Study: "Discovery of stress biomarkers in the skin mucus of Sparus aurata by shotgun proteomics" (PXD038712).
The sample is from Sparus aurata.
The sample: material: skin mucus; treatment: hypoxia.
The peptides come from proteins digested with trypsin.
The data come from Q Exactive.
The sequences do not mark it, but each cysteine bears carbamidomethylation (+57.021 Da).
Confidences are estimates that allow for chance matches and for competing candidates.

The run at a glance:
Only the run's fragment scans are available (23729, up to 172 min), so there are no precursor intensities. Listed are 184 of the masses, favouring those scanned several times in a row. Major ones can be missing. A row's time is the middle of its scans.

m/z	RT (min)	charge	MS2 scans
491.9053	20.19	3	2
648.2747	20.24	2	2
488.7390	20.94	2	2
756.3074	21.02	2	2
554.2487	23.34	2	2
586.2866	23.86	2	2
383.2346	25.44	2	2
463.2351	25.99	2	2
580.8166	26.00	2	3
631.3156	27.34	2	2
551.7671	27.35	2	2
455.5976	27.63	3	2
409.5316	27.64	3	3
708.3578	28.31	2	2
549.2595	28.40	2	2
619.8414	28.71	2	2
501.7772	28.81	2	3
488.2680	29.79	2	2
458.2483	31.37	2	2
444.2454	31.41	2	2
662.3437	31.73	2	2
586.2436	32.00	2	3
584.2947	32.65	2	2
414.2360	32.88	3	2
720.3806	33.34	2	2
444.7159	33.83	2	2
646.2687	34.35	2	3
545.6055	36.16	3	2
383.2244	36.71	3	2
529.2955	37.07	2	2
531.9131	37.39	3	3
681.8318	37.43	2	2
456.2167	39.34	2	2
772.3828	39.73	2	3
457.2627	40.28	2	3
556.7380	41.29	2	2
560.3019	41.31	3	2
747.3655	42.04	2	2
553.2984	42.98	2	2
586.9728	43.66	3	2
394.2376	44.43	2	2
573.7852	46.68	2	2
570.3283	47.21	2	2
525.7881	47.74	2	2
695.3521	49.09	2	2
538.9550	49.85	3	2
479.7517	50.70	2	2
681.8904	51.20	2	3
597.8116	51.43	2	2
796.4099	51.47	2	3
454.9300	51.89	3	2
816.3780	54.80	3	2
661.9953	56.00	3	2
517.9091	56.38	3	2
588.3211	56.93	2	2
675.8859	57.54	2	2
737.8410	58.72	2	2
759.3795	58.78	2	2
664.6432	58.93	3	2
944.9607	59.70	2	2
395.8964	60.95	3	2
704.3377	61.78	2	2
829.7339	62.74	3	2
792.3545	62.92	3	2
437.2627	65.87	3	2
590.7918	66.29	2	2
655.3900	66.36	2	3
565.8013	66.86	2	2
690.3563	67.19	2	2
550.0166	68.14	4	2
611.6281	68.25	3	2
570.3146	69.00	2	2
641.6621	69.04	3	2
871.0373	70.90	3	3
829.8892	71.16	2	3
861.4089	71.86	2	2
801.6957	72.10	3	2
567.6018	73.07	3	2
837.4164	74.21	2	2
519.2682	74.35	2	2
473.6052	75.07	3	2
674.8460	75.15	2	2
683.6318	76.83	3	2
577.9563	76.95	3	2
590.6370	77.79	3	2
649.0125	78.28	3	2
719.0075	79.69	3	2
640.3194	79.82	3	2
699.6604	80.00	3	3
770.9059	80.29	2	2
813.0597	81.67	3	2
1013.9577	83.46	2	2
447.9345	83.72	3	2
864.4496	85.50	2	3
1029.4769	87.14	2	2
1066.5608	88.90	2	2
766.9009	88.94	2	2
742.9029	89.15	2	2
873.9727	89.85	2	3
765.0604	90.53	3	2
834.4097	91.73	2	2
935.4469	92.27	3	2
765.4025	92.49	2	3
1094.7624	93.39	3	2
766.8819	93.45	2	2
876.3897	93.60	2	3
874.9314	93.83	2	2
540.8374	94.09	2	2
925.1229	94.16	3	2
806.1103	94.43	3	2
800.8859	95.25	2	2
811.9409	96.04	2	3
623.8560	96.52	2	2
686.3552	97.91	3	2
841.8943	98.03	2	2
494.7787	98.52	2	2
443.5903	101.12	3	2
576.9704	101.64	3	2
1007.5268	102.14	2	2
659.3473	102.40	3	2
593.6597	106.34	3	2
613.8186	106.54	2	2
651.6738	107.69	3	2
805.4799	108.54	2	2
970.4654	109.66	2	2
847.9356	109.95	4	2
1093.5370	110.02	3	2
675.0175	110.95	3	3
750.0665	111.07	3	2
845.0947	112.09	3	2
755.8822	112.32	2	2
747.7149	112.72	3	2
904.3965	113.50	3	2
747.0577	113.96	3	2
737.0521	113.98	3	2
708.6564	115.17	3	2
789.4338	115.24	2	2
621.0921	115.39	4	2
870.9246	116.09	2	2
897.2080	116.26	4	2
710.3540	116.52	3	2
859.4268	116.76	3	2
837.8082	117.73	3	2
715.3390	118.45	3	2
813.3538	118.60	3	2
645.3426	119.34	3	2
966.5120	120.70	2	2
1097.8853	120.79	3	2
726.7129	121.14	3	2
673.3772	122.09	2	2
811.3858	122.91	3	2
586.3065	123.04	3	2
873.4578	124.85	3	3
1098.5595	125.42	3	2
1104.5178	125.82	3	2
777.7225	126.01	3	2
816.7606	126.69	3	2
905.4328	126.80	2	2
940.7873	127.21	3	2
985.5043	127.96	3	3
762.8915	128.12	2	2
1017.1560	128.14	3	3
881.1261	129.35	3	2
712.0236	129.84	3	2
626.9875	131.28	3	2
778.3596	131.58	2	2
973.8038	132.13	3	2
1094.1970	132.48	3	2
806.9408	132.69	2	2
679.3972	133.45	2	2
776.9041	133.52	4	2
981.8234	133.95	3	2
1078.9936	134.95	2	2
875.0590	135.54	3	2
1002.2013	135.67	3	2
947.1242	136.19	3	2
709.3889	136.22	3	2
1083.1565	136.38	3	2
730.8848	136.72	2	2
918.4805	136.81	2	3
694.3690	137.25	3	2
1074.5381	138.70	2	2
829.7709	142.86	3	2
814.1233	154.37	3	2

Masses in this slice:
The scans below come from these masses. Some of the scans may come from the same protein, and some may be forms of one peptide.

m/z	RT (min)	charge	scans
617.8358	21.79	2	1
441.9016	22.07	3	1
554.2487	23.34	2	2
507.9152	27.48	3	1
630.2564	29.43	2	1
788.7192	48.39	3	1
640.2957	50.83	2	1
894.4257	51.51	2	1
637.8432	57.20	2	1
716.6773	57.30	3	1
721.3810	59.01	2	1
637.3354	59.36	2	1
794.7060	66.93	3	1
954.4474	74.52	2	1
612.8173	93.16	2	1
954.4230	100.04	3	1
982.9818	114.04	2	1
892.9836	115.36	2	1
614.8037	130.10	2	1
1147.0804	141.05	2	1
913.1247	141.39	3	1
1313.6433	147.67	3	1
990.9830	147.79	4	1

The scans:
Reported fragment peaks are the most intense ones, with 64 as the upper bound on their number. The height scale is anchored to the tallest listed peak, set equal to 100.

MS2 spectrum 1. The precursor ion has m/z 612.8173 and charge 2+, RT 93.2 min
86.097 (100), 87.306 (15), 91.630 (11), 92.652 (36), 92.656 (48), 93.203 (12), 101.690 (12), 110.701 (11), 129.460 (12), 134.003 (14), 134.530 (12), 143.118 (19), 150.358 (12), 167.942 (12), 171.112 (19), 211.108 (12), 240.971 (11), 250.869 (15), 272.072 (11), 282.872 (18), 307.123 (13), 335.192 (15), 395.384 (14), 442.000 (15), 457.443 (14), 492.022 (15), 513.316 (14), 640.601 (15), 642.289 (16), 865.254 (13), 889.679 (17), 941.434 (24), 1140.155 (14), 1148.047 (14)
Fragment matches: 335.192 -> y3 +TSK, 642.289 -> y5 +CF, 941.434 -> y8 +GEL, 171.112 -> b2 +IG, 143.118 -> a2, 86.097 -> imm. L/I
Possible identities:
- IGIGELCFTSK (probable)

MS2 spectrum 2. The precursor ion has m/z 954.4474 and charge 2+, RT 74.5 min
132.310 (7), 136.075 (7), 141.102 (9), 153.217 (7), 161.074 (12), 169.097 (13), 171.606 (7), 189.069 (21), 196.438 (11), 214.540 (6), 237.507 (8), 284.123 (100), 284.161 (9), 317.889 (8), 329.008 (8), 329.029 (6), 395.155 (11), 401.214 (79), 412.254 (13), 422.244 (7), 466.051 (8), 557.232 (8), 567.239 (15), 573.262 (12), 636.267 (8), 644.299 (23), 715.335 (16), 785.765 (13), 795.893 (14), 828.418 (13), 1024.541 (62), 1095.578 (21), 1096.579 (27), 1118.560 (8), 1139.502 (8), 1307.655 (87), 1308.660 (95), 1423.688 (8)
Fragment matches: 401.214 -> y3 +PER, 573.262 -> y5 +GD, 644.299 -> y6 +A, 715.335 -> y7 +A, 828.418 -> y8 +L, 1024.541 -> y10 +PV, 1095.578 -> y11 +A, 1307.655 -> y13 +PD, 795.893 -> y16++ +PAD, 189.069 -> b2 +GM, 161.074 -> a2, 141.102 -> internal PA-CO, 169.097 -> internal PA, 284.123 -> internal PAD, 567.239 -> internal PADPDA, 1096.579 -> y11 isotope, 1308.660 -> y13 isotope
Possible identities:
- GMEPADPDAPVLAAGDPER (confident)

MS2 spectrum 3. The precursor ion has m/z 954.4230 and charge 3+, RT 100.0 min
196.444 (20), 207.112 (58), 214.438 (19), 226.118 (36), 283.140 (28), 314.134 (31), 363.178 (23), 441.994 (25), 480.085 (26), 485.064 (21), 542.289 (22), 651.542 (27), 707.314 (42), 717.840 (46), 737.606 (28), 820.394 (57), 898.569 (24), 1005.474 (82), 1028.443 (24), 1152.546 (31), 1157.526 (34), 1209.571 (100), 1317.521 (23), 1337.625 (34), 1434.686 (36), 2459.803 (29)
Fragment matches: 363.178 -> y3 +GMR, 707.314 -> y6 +SQE, 820.394 -> y7 +L, 1005.474 -> y9 +GQ, 1152.546 -> y10 +F, 1209.571 -> y11 +G, 1337.625 -> y12 +Q, 1434.686 -> y13 +P, 717.840 -> y13++, 1157.526 -> y20++, 207.112 -> a2, 226.118 -> internal PQ, 283.140 -> internal PQG, 314.134 -> internal PTD
Possible identities:
- AYPTDPHQESDWPQGFGQLSQEGMR (probable)

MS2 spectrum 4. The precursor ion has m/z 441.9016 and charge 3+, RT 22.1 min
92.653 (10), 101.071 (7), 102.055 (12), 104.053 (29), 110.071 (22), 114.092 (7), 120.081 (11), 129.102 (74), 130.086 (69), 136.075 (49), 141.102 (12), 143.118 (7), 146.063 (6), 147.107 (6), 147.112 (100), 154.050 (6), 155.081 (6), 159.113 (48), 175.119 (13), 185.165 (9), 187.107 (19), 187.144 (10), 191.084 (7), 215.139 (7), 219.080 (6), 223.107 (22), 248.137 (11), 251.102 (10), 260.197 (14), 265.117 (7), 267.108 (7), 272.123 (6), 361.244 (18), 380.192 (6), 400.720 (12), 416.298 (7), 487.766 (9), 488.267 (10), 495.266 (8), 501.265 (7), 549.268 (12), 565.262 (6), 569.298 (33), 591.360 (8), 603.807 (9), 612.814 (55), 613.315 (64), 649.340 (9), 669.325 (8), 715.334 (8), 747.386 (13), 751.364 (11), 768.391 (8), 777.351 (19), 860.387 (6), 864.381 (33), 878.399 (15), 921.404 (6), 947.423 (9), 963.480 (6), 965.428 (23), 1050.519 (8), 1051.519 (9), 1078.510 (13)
Fragment matches: 147.112 -> y1 +K, 260.197 -> y2 +I, 361.244 -> y3 +T, 747.386 -> y7, 487.766 -> y9++ +AR, 569.298 -> y10++ +Y, 612.814 -> y11++ +S, 187.107 -> b2 +VS, 129.102 -> y1-H2O, 130.086 -> y1-NH3, 603.807 -> y11-H2O++, 159.113 -> a2, 272.123 -> internal PSS, 136.075 -> imm. Y, 488.267 -> y9++ isotope, 613.315 -> y11++ isotope
Possible identities:
- VSYARPSSDTIK (confident)

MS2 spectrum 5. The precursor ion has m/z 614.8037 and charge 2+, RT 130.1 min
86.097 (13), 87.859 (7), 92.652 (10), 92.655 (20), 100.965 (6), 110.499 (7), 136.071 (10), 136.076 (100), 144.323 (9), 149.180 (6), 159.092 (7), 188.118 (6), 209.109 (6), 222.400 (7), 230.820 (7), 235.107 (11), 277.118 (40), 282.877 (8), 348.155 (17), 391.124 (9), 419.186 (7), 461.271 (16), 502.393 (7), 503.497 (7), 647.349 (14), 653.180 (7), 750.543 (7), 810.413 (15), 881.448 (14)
Fragment matches: 461.271 -> y4, 647.349 -> y5 +W, 810.413 -> y6 +Y, 881.448 -> y7 +A, 277.118 -> b2 +(+42.01)-AY, 348.155 -> b3 +A, 235.107 -> internal YA, 86.097 -> imm. L/I, 136.076 -> imm. Y, 159.092 -> imm. W
Possible identities:
- (+42.01)-AYAAYWNSLK (confident)

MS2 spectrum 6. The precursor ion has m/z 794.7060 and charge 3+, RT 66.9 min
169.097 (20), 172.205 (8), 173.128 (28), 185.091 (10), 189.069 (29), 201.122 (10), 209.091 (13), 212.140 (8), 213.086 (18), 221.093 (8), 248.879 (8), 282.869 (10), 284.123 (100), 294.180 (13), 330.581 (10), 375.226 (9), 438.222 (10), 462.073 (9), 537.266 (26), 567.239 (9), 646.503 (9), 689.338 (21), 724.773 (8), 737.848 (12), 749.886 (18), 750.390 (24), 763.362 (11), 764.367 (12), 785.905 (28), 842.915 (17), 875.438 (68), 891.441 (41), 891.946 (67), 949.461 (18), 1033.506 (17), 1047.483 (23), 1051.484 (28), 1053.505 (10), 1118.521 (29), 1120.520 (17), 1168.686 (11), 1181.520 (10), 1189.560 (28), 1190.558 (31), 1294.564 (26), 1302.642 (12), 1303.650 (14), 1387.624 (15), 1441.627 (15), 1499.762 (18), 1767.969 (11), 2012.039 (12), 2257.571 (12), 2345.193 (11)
Against scan 2, this peptide measures about 474.22 Da heavier. Shared peaks include scan 2's b2. Shifted by that mass: that scan's y3 to 875.438 (y7 here), y5 to 1047.483 (y9 here), y6 to 1118.521 (y10 here), y7 to 1189.560 (y11 here), y8 to 1302.642 (y12 here).
Fragment matches: 875.438 -> y7, 438.222 -> y7++, 1047.483 -> y9 +GD, 1118.521 -> y10 +A, 1189.560 -> y11 +A, 1302.642 -> y12 +L, 749.886 -> y14++ +PV, 842.915 -> y16++ +DA, 891.441 -> y17++ +P, 189.069 -> b2 +GM, 284.123 -> internal PAD, 567.239 -> internal PADPDA, 750.390 -> y14++ isotope, 891.946 -> y17++ isotope, 1190.558 -> y11 isotope, 1303.650 -> y12 isotope
Possible identities:
- GMEPADPDAPVLAAGDPERTNMK (probable)

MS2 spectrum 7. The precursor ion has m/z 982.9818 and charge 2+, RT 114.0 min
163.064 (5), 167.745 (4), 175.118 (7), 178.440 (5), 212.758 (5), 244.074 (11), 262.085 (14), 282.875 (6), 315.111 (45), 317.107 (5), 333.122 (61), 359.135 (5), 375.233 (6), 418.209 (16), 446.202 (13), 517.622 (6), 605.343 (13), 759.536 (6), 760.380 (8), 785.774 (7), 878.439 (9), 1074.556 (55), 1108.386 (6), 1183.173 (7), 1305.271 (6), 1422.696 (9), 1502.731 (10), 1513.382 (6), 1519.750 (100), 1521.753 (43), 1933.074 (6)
Fragment matches: 175.118 -> y1 +R, 375.233 -> y3 +SL, 605.343 -> y5 +MV, 878.439 -> y8 +TGD, 1074.556 -> y10 +PV, 1422.696 -> y13 +SNF, 1519.750 -> y14 +P, 760.380 -> y14++, 262.085 -> b2 +CT, 333.122 -> b3 +A, 446.202 -> b4 +L, 1502.731 -> y14-NH3, 244.074 -> b2-H2O, 315.111 -> b3-H2O, 418.209 -> a4
Possible identities:
- CTALPSNFPVTGDMVSLR (confident)

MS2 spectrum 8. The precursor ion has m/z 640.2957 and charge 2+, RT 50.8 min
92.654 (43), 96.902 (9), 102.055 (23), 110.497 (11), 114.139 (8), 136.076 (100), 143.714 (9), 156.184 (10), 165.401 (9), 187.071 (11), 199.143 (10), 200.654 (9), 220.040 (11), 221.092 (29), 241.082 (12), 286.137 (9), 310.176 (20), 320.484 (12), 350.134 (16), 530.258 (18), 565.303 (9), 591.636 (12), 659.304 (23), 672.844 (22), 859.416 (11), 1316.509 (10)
Fragment matches: 310.176 -> y2 +YK, 530.258 -> y4 +GY, 659.304 -> y5 +E, 859.416 -> y7 +TV, 221.092 -> b2 +YG, 350.134 -> b3 +E, 187.071 -> internal GE, 286.137 -> internal VEG, 102.055 -> imm. E, 136.076 -> imm. Y
Possible identities:
- YGEATVEGYYK (confident)

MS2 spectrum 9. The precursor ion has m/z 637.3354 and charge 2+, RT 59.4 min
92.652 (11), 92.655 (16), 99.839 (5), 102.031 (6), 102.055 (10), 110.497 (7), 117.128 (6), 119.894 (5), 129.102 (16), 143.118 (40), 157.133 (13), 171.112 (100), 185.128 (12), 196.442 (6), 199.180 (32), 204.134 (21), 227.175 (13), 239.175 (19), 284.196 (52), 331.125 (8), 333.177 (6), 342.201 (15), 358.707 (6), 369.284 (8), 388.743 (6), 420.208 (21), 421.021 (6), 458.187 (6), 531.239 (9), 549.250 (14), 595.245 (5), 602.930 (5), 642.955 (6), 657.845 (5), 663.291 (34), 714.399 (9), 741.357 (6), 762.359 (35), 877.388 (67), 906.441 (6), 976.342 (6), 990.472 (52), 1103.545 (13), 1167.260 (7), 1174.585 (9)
Fragment matches: 204.134 -> y2 +GK, 333.177 -> y3 +E, 420.208 -> y4 +S, 549.250 -> y5 +E, 663.291 -> y6 +N, 762.359 -> y7 +V, 877.388 -> y8 +D, 990.472 -> y9 +L, 1103.545 -> y10 +L, 1174.585 -> y11 +A, 171.112 -> b2 +VA, 284.196 -> b3 +L, 129.102 -> y1-H2O, 531.239 -> y5-H2O, 143.118 -> a2, 157.133 -> internal AL-CO, 185.128 -> internal AL, 199.180 -> internal LL-CO, 227.175 -> internal LL, 331.125 -> internal NES, 342.201 -> internal LLD, 458.187 -> internal DVNE, 102.055 -> imm. E
Possible identities:
- VALLDVNESEGK (confident)

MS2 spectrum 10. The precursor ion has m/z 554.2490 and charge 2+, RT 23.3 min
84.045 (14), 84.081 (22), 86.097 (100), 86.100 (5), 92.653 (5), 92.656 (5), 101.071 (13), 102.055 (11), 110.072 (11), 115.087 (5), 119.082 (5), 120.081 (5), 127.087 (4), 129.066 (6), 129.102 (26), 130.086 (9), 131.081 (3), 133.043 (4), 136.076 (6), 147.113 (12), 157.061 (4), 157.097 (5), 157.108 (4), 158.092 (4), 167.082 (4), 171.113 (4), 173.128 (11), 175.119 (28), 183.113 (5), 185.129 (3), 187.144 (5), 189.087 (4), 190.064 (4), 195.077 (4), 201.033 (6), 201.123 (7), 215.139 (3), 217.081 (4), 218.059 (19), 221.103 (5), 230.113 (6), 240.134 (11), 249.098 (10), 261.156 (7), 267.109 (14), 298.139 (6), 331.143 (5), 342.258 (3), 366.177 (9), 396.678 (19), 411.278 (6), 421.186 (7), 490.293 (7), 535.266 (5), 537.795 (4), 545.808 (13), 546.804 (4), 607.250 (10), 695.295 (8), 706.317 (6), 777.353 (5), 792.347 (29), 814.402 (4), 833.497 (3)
Fragment matches: 147.113 -> y1 +K, 261.156 -> y2 +N, 421.186 -> y3 +C, 607.250 -> y5 +AD, 706.317 -> y6 +V, 777.353 -> y7 +A, 218.059 -> b2 +GC, 331.143 -> b3 +L, 129.102 -> y1-H2O, 130.086 -> y1-NH3, 190.064 -> a2, 84.081 -> imm. K-NH3, 86.097 -> imm. L/I, 133.043 -> imm. C(cam)
Possible identities:
- GCLAVADCNK (confident)

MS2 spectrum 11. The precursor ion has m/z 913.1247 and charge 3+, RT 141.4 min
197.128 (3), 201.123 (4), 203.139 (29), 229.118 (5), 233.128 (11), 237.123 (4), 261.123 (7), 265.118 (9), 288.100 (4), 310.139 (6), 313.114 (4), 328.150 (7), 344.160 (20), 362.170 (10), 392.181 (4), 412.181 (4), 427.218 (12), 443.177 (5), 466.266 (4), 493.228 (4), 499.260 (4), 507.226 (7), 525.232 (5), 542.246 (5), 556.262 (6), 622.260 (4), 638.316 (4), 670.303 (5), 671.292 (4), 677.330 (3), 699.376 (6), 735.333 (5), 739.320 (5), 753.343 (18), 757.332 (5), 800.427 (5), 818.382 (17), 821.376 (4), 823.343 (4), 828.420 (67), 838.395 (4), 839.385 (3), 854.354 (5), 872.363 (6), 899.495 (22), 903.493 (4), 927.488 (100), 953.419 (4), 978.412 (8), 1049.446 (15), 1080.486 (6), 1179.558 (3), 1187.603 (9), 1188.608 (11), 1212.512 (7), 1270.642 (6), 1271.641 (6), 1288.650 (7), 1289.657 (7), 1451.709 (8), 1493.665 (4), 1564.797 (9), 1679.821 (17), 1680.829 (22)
Fragment matches: 203.139 -> y2 +AI, 499.260 -> b4, 699.376 -> b6 +SL, 828.420 -> b7 +E, 927.488 -> b8 +V, 1187.603 -> b10 +PY, 1288.650 -> b11 +T, 1451.709 -> b12 +Y, 1564.797 -> b13 +L, 1679.821 -> b14 +D, 1270.642 -> b11-H2O, 800.427 -> a7, 899.495 -> a8, 197.128 -> internal VP, 201.123 -> internal SL, 229.118 -> internal EV, 233.128 -> internal PY-CO, 237.123 -> internal YT-CO, 261.123 -> internal PY, 265.118 -> internal YT, 310.139 -> internal PTE-H2O, 328.150 -> internal PTE, 344.160 -> internal PYT-H2O, 362.170 -> internal PYT, 392.181 -> internal YLD, 427.218 -> internal LDPT, 443.177 -> internal DPTE, 493.228 -> internal TYLD, 525.232 -> internal PYTY, 556.262 -> internal PTEVE, 638.316 -> internal PYTYL, 670.303 -> internal PTEVEN, 753.343 -> internal PYTYLD, 1188.608 -> b10 isotope, 1271.641 -> b11-H2O isotope, 1289.657 -> b11 isotope, 1680.829 -> b14 isotope
Possible identities:
- VRNESLEVPYTYLDPTEVENSVAI (probable)

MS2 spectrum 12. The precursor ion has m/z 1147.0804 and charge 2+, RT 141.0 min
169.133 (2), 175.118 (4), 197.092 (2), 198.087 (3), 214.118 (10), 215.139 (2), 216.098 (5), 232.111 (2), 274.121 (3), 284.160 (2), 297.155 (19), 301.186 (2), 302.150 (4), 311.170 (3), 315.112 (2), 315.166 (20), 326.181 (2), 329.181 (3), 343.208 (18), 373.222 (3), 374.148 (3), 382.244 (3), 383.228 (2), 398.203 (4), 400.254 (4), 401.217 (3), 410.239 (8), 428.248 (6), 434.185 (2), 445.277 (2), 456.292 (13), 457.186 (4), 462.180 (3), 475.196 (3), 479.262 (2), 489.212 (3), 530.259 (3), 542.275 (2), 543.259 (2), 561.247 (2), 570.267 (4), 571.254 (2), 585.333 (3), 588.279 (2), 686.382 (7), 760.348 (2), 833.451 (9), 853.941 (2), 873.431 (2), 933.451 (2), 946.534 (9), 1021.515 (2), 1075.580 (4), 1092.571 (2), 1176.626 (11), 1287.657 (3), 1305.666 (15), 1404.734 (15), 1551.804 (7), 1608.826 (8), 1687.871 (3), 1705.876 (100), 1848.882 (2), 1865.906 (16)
Fragment matches: 175.118 -> y1 +R, 343.208 -> y3 +PA, 456.292 -> y4 +I, 585.333 -> y5 +E, 686.382 -> y6 +T, 833.451 -> y7 +F, 946.534 -> y8 +L, 1075.580 -> y9 +E, 1176.626 -> y10 +T, 1305.666 -> y11 +Q(+0.98), 1404.734 -> y12 +V, 1551.804 -> y13 +F, 1608.826 -> y14 +G, 1705.876 -> y15 +P, 1865.906 -> y16 +C, 933.451 -> y16++, 214.118 -> b2 +VN, 315.166 -> b3 +T, 428.248 -> b4 +L, 588.279 -> b5 +C, 326.181 -> y3-NH3, 1287.657 -> y11-H2O, 1687.871 -> y15-H2O, 1848.882 -> y16-NH3, 197.092 -> b2-NH3, 297.155 -> b3-H2O, 410.239 -> b4-H2O, 570.267 -> b5-H2O, 571.254 -> b5-NH3, 400.254 -> a4, 198.087 -> internal NT-H2O, 215.139 -> internal TL, 216.098 -> internal NT, 274.121 -> internal LC, 302.150 -> internal PGF, 311.170 -> internal NTL-H2O, 315.112 -> internal CPG, 329.181 -> internal NTL, 401.217 -> internal PGFV, 462.180 -> internal CPGF, 489.212 -> internal NTLC, 530.259 -> internal PGFVQ(+0.98)
Possible identities:
- VNTLCPGFVQ(+0.98)TELFTEIPAR (confident)

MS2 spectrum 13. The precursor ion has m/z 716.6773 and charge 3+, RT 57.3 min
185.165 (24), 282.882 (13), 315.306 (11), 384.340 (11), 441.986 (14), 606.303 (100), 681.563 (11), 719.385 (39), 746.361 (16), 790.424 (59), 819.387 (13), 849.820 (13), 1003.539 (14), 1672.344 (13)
Fragment matches: 606.303 -> y5, 719.385 -> y6 +L, 790.424 -> y7 +A, 185.165 -> a2
Possible identities:
- LVYDHQNDGSTQALGTCLR (possible)

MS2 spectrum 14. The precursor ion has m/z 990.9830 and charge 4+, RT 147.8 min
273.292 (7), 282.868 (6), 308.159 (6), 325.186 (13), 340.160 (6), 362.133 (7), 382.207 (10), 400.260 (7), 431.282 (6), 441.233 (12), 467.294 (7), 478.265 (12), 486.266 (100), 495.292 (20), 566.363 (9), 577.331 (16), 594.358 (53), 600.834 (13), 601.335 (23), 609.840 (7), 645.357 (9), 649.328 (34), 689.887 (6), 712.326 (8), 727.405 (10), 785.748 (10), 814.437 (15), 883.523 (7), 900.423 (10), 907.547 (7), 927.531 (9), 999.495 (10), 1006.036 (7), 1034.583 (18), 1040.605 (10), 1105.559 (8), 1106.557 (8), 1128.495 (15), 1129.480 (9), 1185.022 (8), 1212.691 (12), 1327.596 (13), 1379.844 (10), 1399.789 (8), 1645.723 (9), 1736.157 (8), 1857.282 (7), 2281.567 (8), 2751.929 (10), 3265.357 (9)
Fragment matches: 486.266 -> y4, 649.328 -> y5 +Y, 1105.559 -> y9, 1128.495 -> y18++, 1185.022 -> y19++ +I, 1327.596 -> y22++ +GEV, 325.186 -> b3 +NPL, 382.207 -> b4 +G, 495.292 -> b5 +L, 594.358 -> b6 +V, 1034.583 -> b10, 308.159 -> b3-NH3, 478.265 -> b5-NH3, 577.331 -> b6-NH3, 467.294 -> a5, 566.363 -> a6, 340.160 -> internal PQN, 441.233 -> internal PTLE, 1106.557 -> y9 isotope
Possible identities:
- NPLGLVPTLETTAGEVIYESPITCDYLDEVYPQNK plus a sodium ion in place of a proton (+21.982 Da), site not determined (possible)

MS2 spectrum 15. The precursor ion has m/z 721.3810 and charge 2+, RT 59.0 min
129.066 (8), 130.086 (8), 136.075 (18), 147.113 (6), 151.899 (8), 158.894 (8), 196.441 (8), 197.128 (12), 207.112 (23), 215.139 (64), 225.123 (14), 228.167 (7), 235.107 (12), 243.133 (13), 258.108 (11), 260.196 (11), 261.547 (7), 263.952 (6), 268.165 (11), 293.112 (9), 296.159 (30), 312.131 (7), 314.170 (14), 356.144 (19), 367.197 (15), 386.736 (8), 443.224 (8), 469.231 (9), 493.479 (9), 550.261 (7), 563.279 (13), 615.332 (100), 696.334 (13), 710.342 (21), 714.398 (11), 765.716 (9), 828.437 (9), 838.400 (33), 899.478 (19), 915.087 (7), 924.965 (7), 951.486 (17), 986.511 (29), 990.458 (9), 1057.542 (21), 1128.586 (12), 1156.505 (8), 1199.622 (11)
Fragment matches: 147.113 -> y1 +K, 260.196 -> y2 +L, 615.332 -> y5 +PEE, 714.398 -> y6 +V, 828.437 -> y7 +N, 899.478 -> y8 +A, 986.511 -> y9 +S, 1057.542 -> y10 +A, 1128.586 -> y11 +A, 1199.622 -> y12 +A, 243.133 -> b2 +EI, 314.170 -> b3 +A, 130.086 -> y1-NH3, 225.123 -> b2-H2O, 296.159 -> b3-H2O, 367.197 -> b4-H2O, 710.342 -> b8-H2O, 215.139 -> a2, 197.128 -> internal VP, 356.144 -> internal PEE, 469.231 -> internal PEEL
Possible identities:
- EIAAASANVPEELK (confident)

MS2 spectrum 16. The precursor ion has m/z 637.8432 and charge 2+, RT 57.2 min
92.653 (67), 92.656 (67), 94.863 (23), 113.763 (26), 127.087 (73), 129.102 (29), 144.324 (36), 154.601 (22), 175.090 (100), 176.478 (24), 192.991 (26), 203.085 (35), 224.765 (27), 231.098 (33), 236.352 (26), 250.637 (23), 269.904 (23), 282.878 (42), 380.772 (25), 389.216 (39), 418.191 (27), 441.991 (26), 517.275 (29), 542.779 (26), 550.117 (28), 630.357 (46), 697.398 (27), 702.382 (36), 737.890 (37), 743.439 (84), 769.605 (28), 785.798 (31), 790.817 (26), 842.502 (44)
Fragment matches: 389.216 -> y4, 517.275 -> y5 +Q, 630.357 -> y6 +L, 743.439 -> y7 +L, 842.502 -> y8 +V, 203.085 -> b2 +AM, 129.102 -> y1-H2O, 175.090 -> a2
Possible identities:
- AMTEVLLQNGAK (confident)

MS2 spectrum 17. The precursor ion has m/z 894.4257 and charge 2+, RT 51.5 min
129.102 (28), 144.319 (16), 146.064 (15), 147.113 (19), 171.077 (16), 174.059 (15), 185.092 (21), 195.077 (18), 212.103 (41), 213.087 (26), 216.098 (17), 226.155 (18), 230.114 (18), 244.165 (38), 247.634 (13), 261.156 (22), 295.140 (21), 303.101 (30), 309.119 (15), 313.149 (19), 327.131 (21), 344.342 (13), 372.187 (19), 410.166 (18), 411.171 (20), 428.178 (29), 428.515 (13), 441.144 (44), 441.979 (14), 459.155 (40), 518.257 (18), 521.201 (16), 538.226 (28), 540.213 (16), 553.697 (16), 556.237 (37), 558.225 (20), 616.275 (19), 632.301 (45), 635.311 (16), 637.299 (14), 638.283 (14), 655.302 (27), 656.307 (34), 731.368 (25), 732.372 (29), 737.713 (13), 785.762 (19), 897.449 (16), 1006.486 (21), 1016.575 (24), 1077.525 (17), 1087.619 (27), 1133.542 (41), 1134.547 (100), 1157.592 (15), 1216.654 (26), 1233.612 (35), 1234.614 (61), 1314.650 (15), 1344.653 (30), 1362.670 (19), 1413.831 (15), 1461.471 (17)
Fragment matches: none
Possible identities: none found

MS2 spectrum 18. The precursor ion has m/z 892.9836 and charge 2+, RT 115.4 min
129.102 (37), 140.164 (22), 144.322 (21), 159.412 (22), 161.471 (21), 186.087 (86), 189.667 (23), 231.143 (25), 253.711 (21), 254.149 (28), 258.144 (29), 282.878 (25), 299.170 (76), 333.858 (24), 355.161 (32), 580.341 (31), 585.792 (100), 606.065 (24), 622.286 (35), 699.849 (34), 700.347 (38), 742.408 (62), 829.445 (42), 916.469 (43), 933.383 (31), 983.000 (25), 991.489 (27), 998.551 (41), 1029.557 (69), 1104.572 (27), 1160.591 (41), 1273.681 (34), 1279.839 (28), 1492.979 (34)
Fragment matches: 742.408 -> y6, 829.445 -> y7 +S, 916.469 -> y8 +S, 1029.557 -> y9 +L, 1160.591 -> y10 +M, 1273.681 -> y11 +L, 186.087 -> b2 +AN, 299.170 -> b3 +I, 129.102 -> y1-H2O, 258.144 -> y2-NH3, 355.161 -> internal PEQ
Possible identities:
- ANIVNLMLSSPEQIQK (confident)

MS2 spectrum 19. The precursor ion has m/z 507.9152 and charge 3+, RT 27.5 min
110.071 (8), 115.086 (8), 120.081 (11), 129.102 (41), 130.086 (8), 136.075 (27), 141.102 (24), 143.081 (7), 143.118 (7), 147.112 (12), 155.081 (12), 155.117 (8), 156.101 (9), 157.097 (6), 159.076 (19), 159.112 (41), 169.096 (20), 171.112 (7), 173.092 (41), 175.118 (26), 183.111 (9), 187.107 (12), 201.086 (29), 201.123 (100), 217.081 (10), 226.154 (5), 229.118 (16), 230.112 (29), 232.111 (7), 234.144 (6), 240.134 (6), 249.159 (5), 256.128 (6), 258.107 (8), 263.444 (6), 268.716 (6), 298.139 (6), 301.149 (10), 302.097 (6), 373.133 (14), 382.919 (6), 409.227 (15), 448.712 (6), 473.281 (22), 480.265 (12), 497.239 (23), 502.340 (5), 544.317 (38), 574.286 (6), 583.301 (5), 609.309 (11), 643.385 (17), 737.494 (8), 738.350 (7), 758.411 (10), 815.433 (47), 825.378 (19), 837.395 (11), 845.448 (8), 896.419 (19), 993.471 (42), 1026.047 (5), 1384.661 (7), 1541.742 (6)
Fragment matches: 175.118 -> y1 +R, 409.227 -> y3 +PH, 480.265 -> y4 +A, 609.309 -> y5 +E, 738.350 -> y6 +E, 825.378 -> y7 +S, 896.419 -> y8 +A, 448.712 -> y8++, 993.471 -> y9 +P, 497.239 -> y9++, 229.118 -> b2 +DI, 298.139 -> b3-H2O, 201.123 -> a2, 230.112 -> internal SAA, 240.134 -> internal AAP, 256.128 -> internal PAS, 301.149 -> internal SAAA, 110.071 -> imm. H
Possible identities:
- DISAAAPASEEAPHR (confident)

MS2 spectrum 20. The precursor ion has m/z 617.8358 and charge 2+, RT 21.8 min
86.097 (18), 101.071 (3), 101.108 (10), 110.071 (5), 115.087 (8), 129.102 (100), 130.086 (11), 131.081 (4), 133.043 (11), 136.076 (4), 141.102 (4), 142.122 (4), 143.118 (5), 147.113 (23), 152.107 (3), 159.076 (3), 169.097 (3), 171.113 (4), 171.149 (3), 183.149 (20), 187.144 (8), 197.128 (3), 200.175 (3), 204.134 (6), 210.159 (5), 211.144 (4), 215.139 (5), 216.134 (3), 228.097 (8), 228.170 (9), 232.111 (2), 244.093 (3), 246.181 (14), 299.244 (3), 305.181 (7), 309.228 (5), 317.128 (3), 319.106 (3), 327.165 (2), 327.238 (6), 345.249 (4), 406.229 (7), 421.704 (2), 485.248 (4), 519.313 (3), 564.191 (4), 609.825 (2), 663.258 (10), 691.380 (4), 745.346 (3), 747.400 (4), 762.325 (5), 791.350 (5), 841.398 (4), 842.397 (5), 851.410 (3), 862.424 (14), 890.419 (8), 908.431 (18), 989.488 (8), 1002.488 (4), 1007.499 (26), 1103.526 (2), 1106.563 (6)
Fragment matches: 147.113 -> y1 +K, 246.181 -> y2 +V, 345.249 -> y3 +V, 691.380 -> y6 +SCV, 851.410 -> y7 +C, 908.431 -> y8 +G, 1007.499 -> y9 +V, 1106.563 -> y10 +V, 228.170 -> b2 +KV, 327.238 -> b3 +V, 791.350 -> b7, 890.419 -> b8 +V, 989.488 -> b9 +V, 129.102 -> y1-H2O, 130.086 -> y1-NH3, 210.159 -> b2-H2O, 211.144 -> b2-NH3, 309.228 -> b3-H2O, 101.108 -> a1, 200.175 -> a2, 299.244 -> a3, 862.424 -> a8, 317.128 -> internal VGC, 133.043 -> imm. C(cam)
Possible identities:
- KVVGCSCVVVK (confident)

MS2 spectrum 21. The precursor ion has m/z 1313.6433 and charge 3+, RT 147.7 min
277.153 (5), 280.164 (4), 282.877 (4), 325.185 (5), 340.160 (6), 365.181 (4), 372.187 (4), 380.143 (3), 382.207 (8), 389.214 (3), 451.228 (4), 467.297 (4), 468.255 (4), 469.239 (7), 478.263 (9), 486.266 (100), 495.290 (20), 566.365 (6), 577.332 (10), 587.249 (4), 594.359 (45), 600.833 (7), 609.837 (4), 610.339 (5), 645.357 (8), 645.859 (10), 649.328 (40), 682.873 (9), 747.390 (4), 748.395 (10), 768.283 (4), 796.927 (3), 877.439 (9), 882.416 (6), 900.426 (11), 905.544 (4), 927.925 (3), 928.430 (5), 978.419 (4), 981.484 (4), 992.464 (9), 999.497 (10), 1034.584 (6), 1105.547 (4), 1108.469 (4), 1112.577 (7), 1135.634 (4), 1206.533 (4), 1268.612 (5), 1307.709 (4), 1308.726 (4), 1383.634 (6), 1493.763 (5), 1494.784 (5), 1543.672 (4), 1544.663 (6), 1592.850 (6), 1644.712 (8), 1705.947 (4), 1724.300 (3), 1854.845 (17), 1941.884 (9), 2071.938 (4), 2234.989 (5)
Fragment matches: 389.214 -> y3 +QNK, 486.266 -> y4 +P, 649.328 -> y5 +Y, 748.395 -> y6 +V, 877.439 -> y7 +E, 992.464 -> y8 +D, 1105.547 -> y9 +L, 1268.612 -> y10 +Y, 1383.634 -> y11 +D, 1543.672 -> y12 +C, 1644.712 -> y13 +T, 1854.845 -> y15 +PI, 927.925 -> y15++, 1941.884 -> y16 +S, 325.185 -> b3 +NPL, 382.207 -> b4 +G, 495.290 -> b5 +L, 594.359 -> b6 +V, 905.544 -> b9 +PTL, 1034.584 -> b10 +E, 1135.634 -> b11 +T, 1307.709 -> b13 +TA, 1592.850 -> b16 +GEV, 1705.947 -> b17 +I, 372.187 -> y3-NH3, 468.255 -> y4-H2O, 469.239 -> y4-NH3, 365.181 -> b4-NH3, 478.263 -> b5-NH3, 577.332 -> b6-NH3, 467.297 -> a5, 566.365 -> a6, 277.153 -> internal IY, 340.160 -> internal PQN, 380.143 -> internal YES, 587.249 -> internal PITCD, 928.430 -> y15++ isotope, 1544.663 -> y12 isotope
Possible identities:
- NPLGLVPTLETTAGEVIYESPITCDYLDEVYPQNK (confident)

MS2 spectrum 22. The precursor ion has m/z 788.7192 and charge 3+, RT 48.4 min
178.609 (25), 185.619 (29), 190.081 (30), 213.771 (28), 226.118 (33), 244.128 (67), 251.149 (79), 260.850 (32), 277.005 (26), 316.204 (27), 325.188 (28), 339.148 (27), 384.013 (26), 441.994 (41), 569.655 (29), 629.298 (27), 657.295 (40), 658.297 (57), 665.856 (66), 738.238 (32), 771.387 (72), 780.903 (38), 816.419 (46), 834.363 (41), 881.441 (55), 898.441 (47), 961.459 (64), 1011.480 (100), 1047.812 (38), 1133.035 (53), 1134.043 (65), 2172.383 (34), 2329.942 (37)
Fragment matches: 665.856 -> y12++, 780.903 -> y14++ +TQ(+0.98), 816.419 -> y15++ +A, 1011.480 -> y18++ +TCE, 1133.035 -> y21++ +GSV, 244.128 -> b3 +VGS, 226.118 -> b3-H2O, 325.188 -> b4-H2O
Possible identities:
- VGSVTCEATQ(+0.98)GSQTPVSETLRR (probable)

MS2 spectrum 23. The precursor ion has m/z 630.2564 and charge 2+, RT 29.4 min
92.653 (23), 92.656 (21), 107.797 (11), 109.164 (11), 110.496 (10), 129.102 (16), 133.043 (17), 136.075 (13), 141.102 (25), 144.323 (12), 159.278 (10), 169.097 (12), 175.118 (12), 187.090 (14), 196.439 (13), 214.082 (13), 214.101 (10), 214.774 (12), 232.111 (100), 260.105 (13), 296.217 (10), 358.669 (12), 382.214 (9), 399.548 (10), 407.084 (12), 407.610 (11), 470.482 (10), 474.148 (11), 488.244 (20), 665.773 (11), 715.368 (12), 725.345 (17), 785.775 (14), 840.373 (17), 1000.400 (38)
Fragment matches: 725.345 -> y6, 840.373 -> y7 +D, 1000.400 -> y8 +C, 260.105 -> b2 +CV, 129.102 -> y1-H2O, 133.043 -> a1, 232.111 -> a2
Possible identities:
- CVCDFTNSEK (probable)

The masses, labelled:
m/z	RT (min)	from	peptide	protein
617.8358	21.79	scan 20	KVVGCSCVVVK	RPS12
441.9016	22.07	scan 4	VSYARPSSDTIK	ELAVL1
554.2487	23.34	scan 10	GCLAVADCNK	spaca4l
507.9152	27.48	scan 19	DISAAAPASEEAPHR	LMAN1
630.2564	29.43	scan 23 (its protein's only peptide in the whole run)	CVCDFTNSEK	Olfactomedin-4-like (A0A671WHA5) (rests on one peptide)
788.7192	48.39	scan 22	VGSVTCEATQ(+0.98)GSQTPVSETLRR	Ig-like domain-containing protein (A0A671WF22)
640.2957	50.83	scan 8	YGEATVEGYYK	PGM3
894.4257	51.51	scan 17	unlabelled	-
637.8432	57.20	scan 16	AMTEVLLQNGAK	15-hydroxyprostaglandin dehydrogenase [NAD(+)] (A0A671YDM0)
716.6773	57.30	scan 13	LVYDHQNDGSTQALGTCLR (uncertain)	LMAN1, if the peptide is right
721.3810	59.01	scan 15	EIAAASANVPEELK	D-arabinitol 2-dehydrogenase [ribulose-forming] (A0A671XF61)
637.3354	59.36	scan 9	VALLDVNESEGK	15-hydroxyprostaglandin dehydrogenase [NAD(+)] (A0A671YDM0)
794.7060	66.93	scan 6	GMEPADPDAPVLAAGDPERTNMK	Uncharacterized oxidoreductase YjmC-like (A0A671UD72)
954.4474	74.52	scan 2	GMEPADPDAPVLAAGDPER	Uncharacterized oxidoreductase YjmC-like (A0A671UD72)
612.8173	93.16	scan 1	IGIGELCFTSK	spaca4l
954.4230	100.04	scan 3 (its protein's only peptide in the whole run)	AYPTDPHQESDWPQGFGQLSQEGMR	ACP2 (rests on one peptide)
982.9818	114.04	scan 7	CTALPSNFPVTGDMVSLR	Arachidonate 12-lipoxygenase, 12R-type-like (A0A671WZH0)
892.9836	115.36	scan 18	ANIVNLMLSSPEQIQK	CSE1L
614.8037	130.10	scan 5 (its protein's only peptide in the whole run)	(+42.01)-AYAAYWNSLK	cast (rests on one peptide)
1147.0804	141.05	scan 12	VNTLCPGFVQ(+0.98)TELFTEIPAR	15-hydroxyprostaglandin dehydrogenase [NAD(+)] (A0A671YDM0)
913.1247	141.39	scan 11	VRNESLEVPYTYLDPTEVENSVAI	Arachidonate 12-lipoxygenase, 12R-type-like (A0A671WZH0)
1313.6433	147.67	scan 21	NPLGLVPTLETTAGEVIYESPITCDYLDEVYPQNK	GSTO1
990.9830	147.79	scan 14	NPLGLVPTLETTAGEVIYESPITCDYLDEVYPQNK plus a sodium ion in place of a proton (+21.982 Da), site not determined (only a guess)	GSTO1, if the peptide is right

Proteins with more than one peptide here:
- Scans 1 and 10: 2 peptides of Lymphocyte antigen-6, epidermis (spaca4l, A0A671X4Y4). These scans cover residues 28-38 and 64-73 of its 129 residues.
- Scans 2 and 6: 2 peptides of Uncharacterized oxidoreductase YjmC-like (LOC115587339, A0A671UD72). These scans cover residues 301-323 of its 362 residues.
- Scans 7 and 11: 2 peptides of Arachidonate 12-lipoxygenase, 12R-type-like (LOC115592157, A0A671WZH0). These scans cover residues 251-268 and 647-670 of its 670 residues.
- Scans 9, 12 and 16: 3 peptides of 15-hydroxyprostaglandin dehydrogenase [NAD(+)] (zgc:56585, A0A671YDM0). These scans cover residues 81-104 and 239-258 of its 318 residues.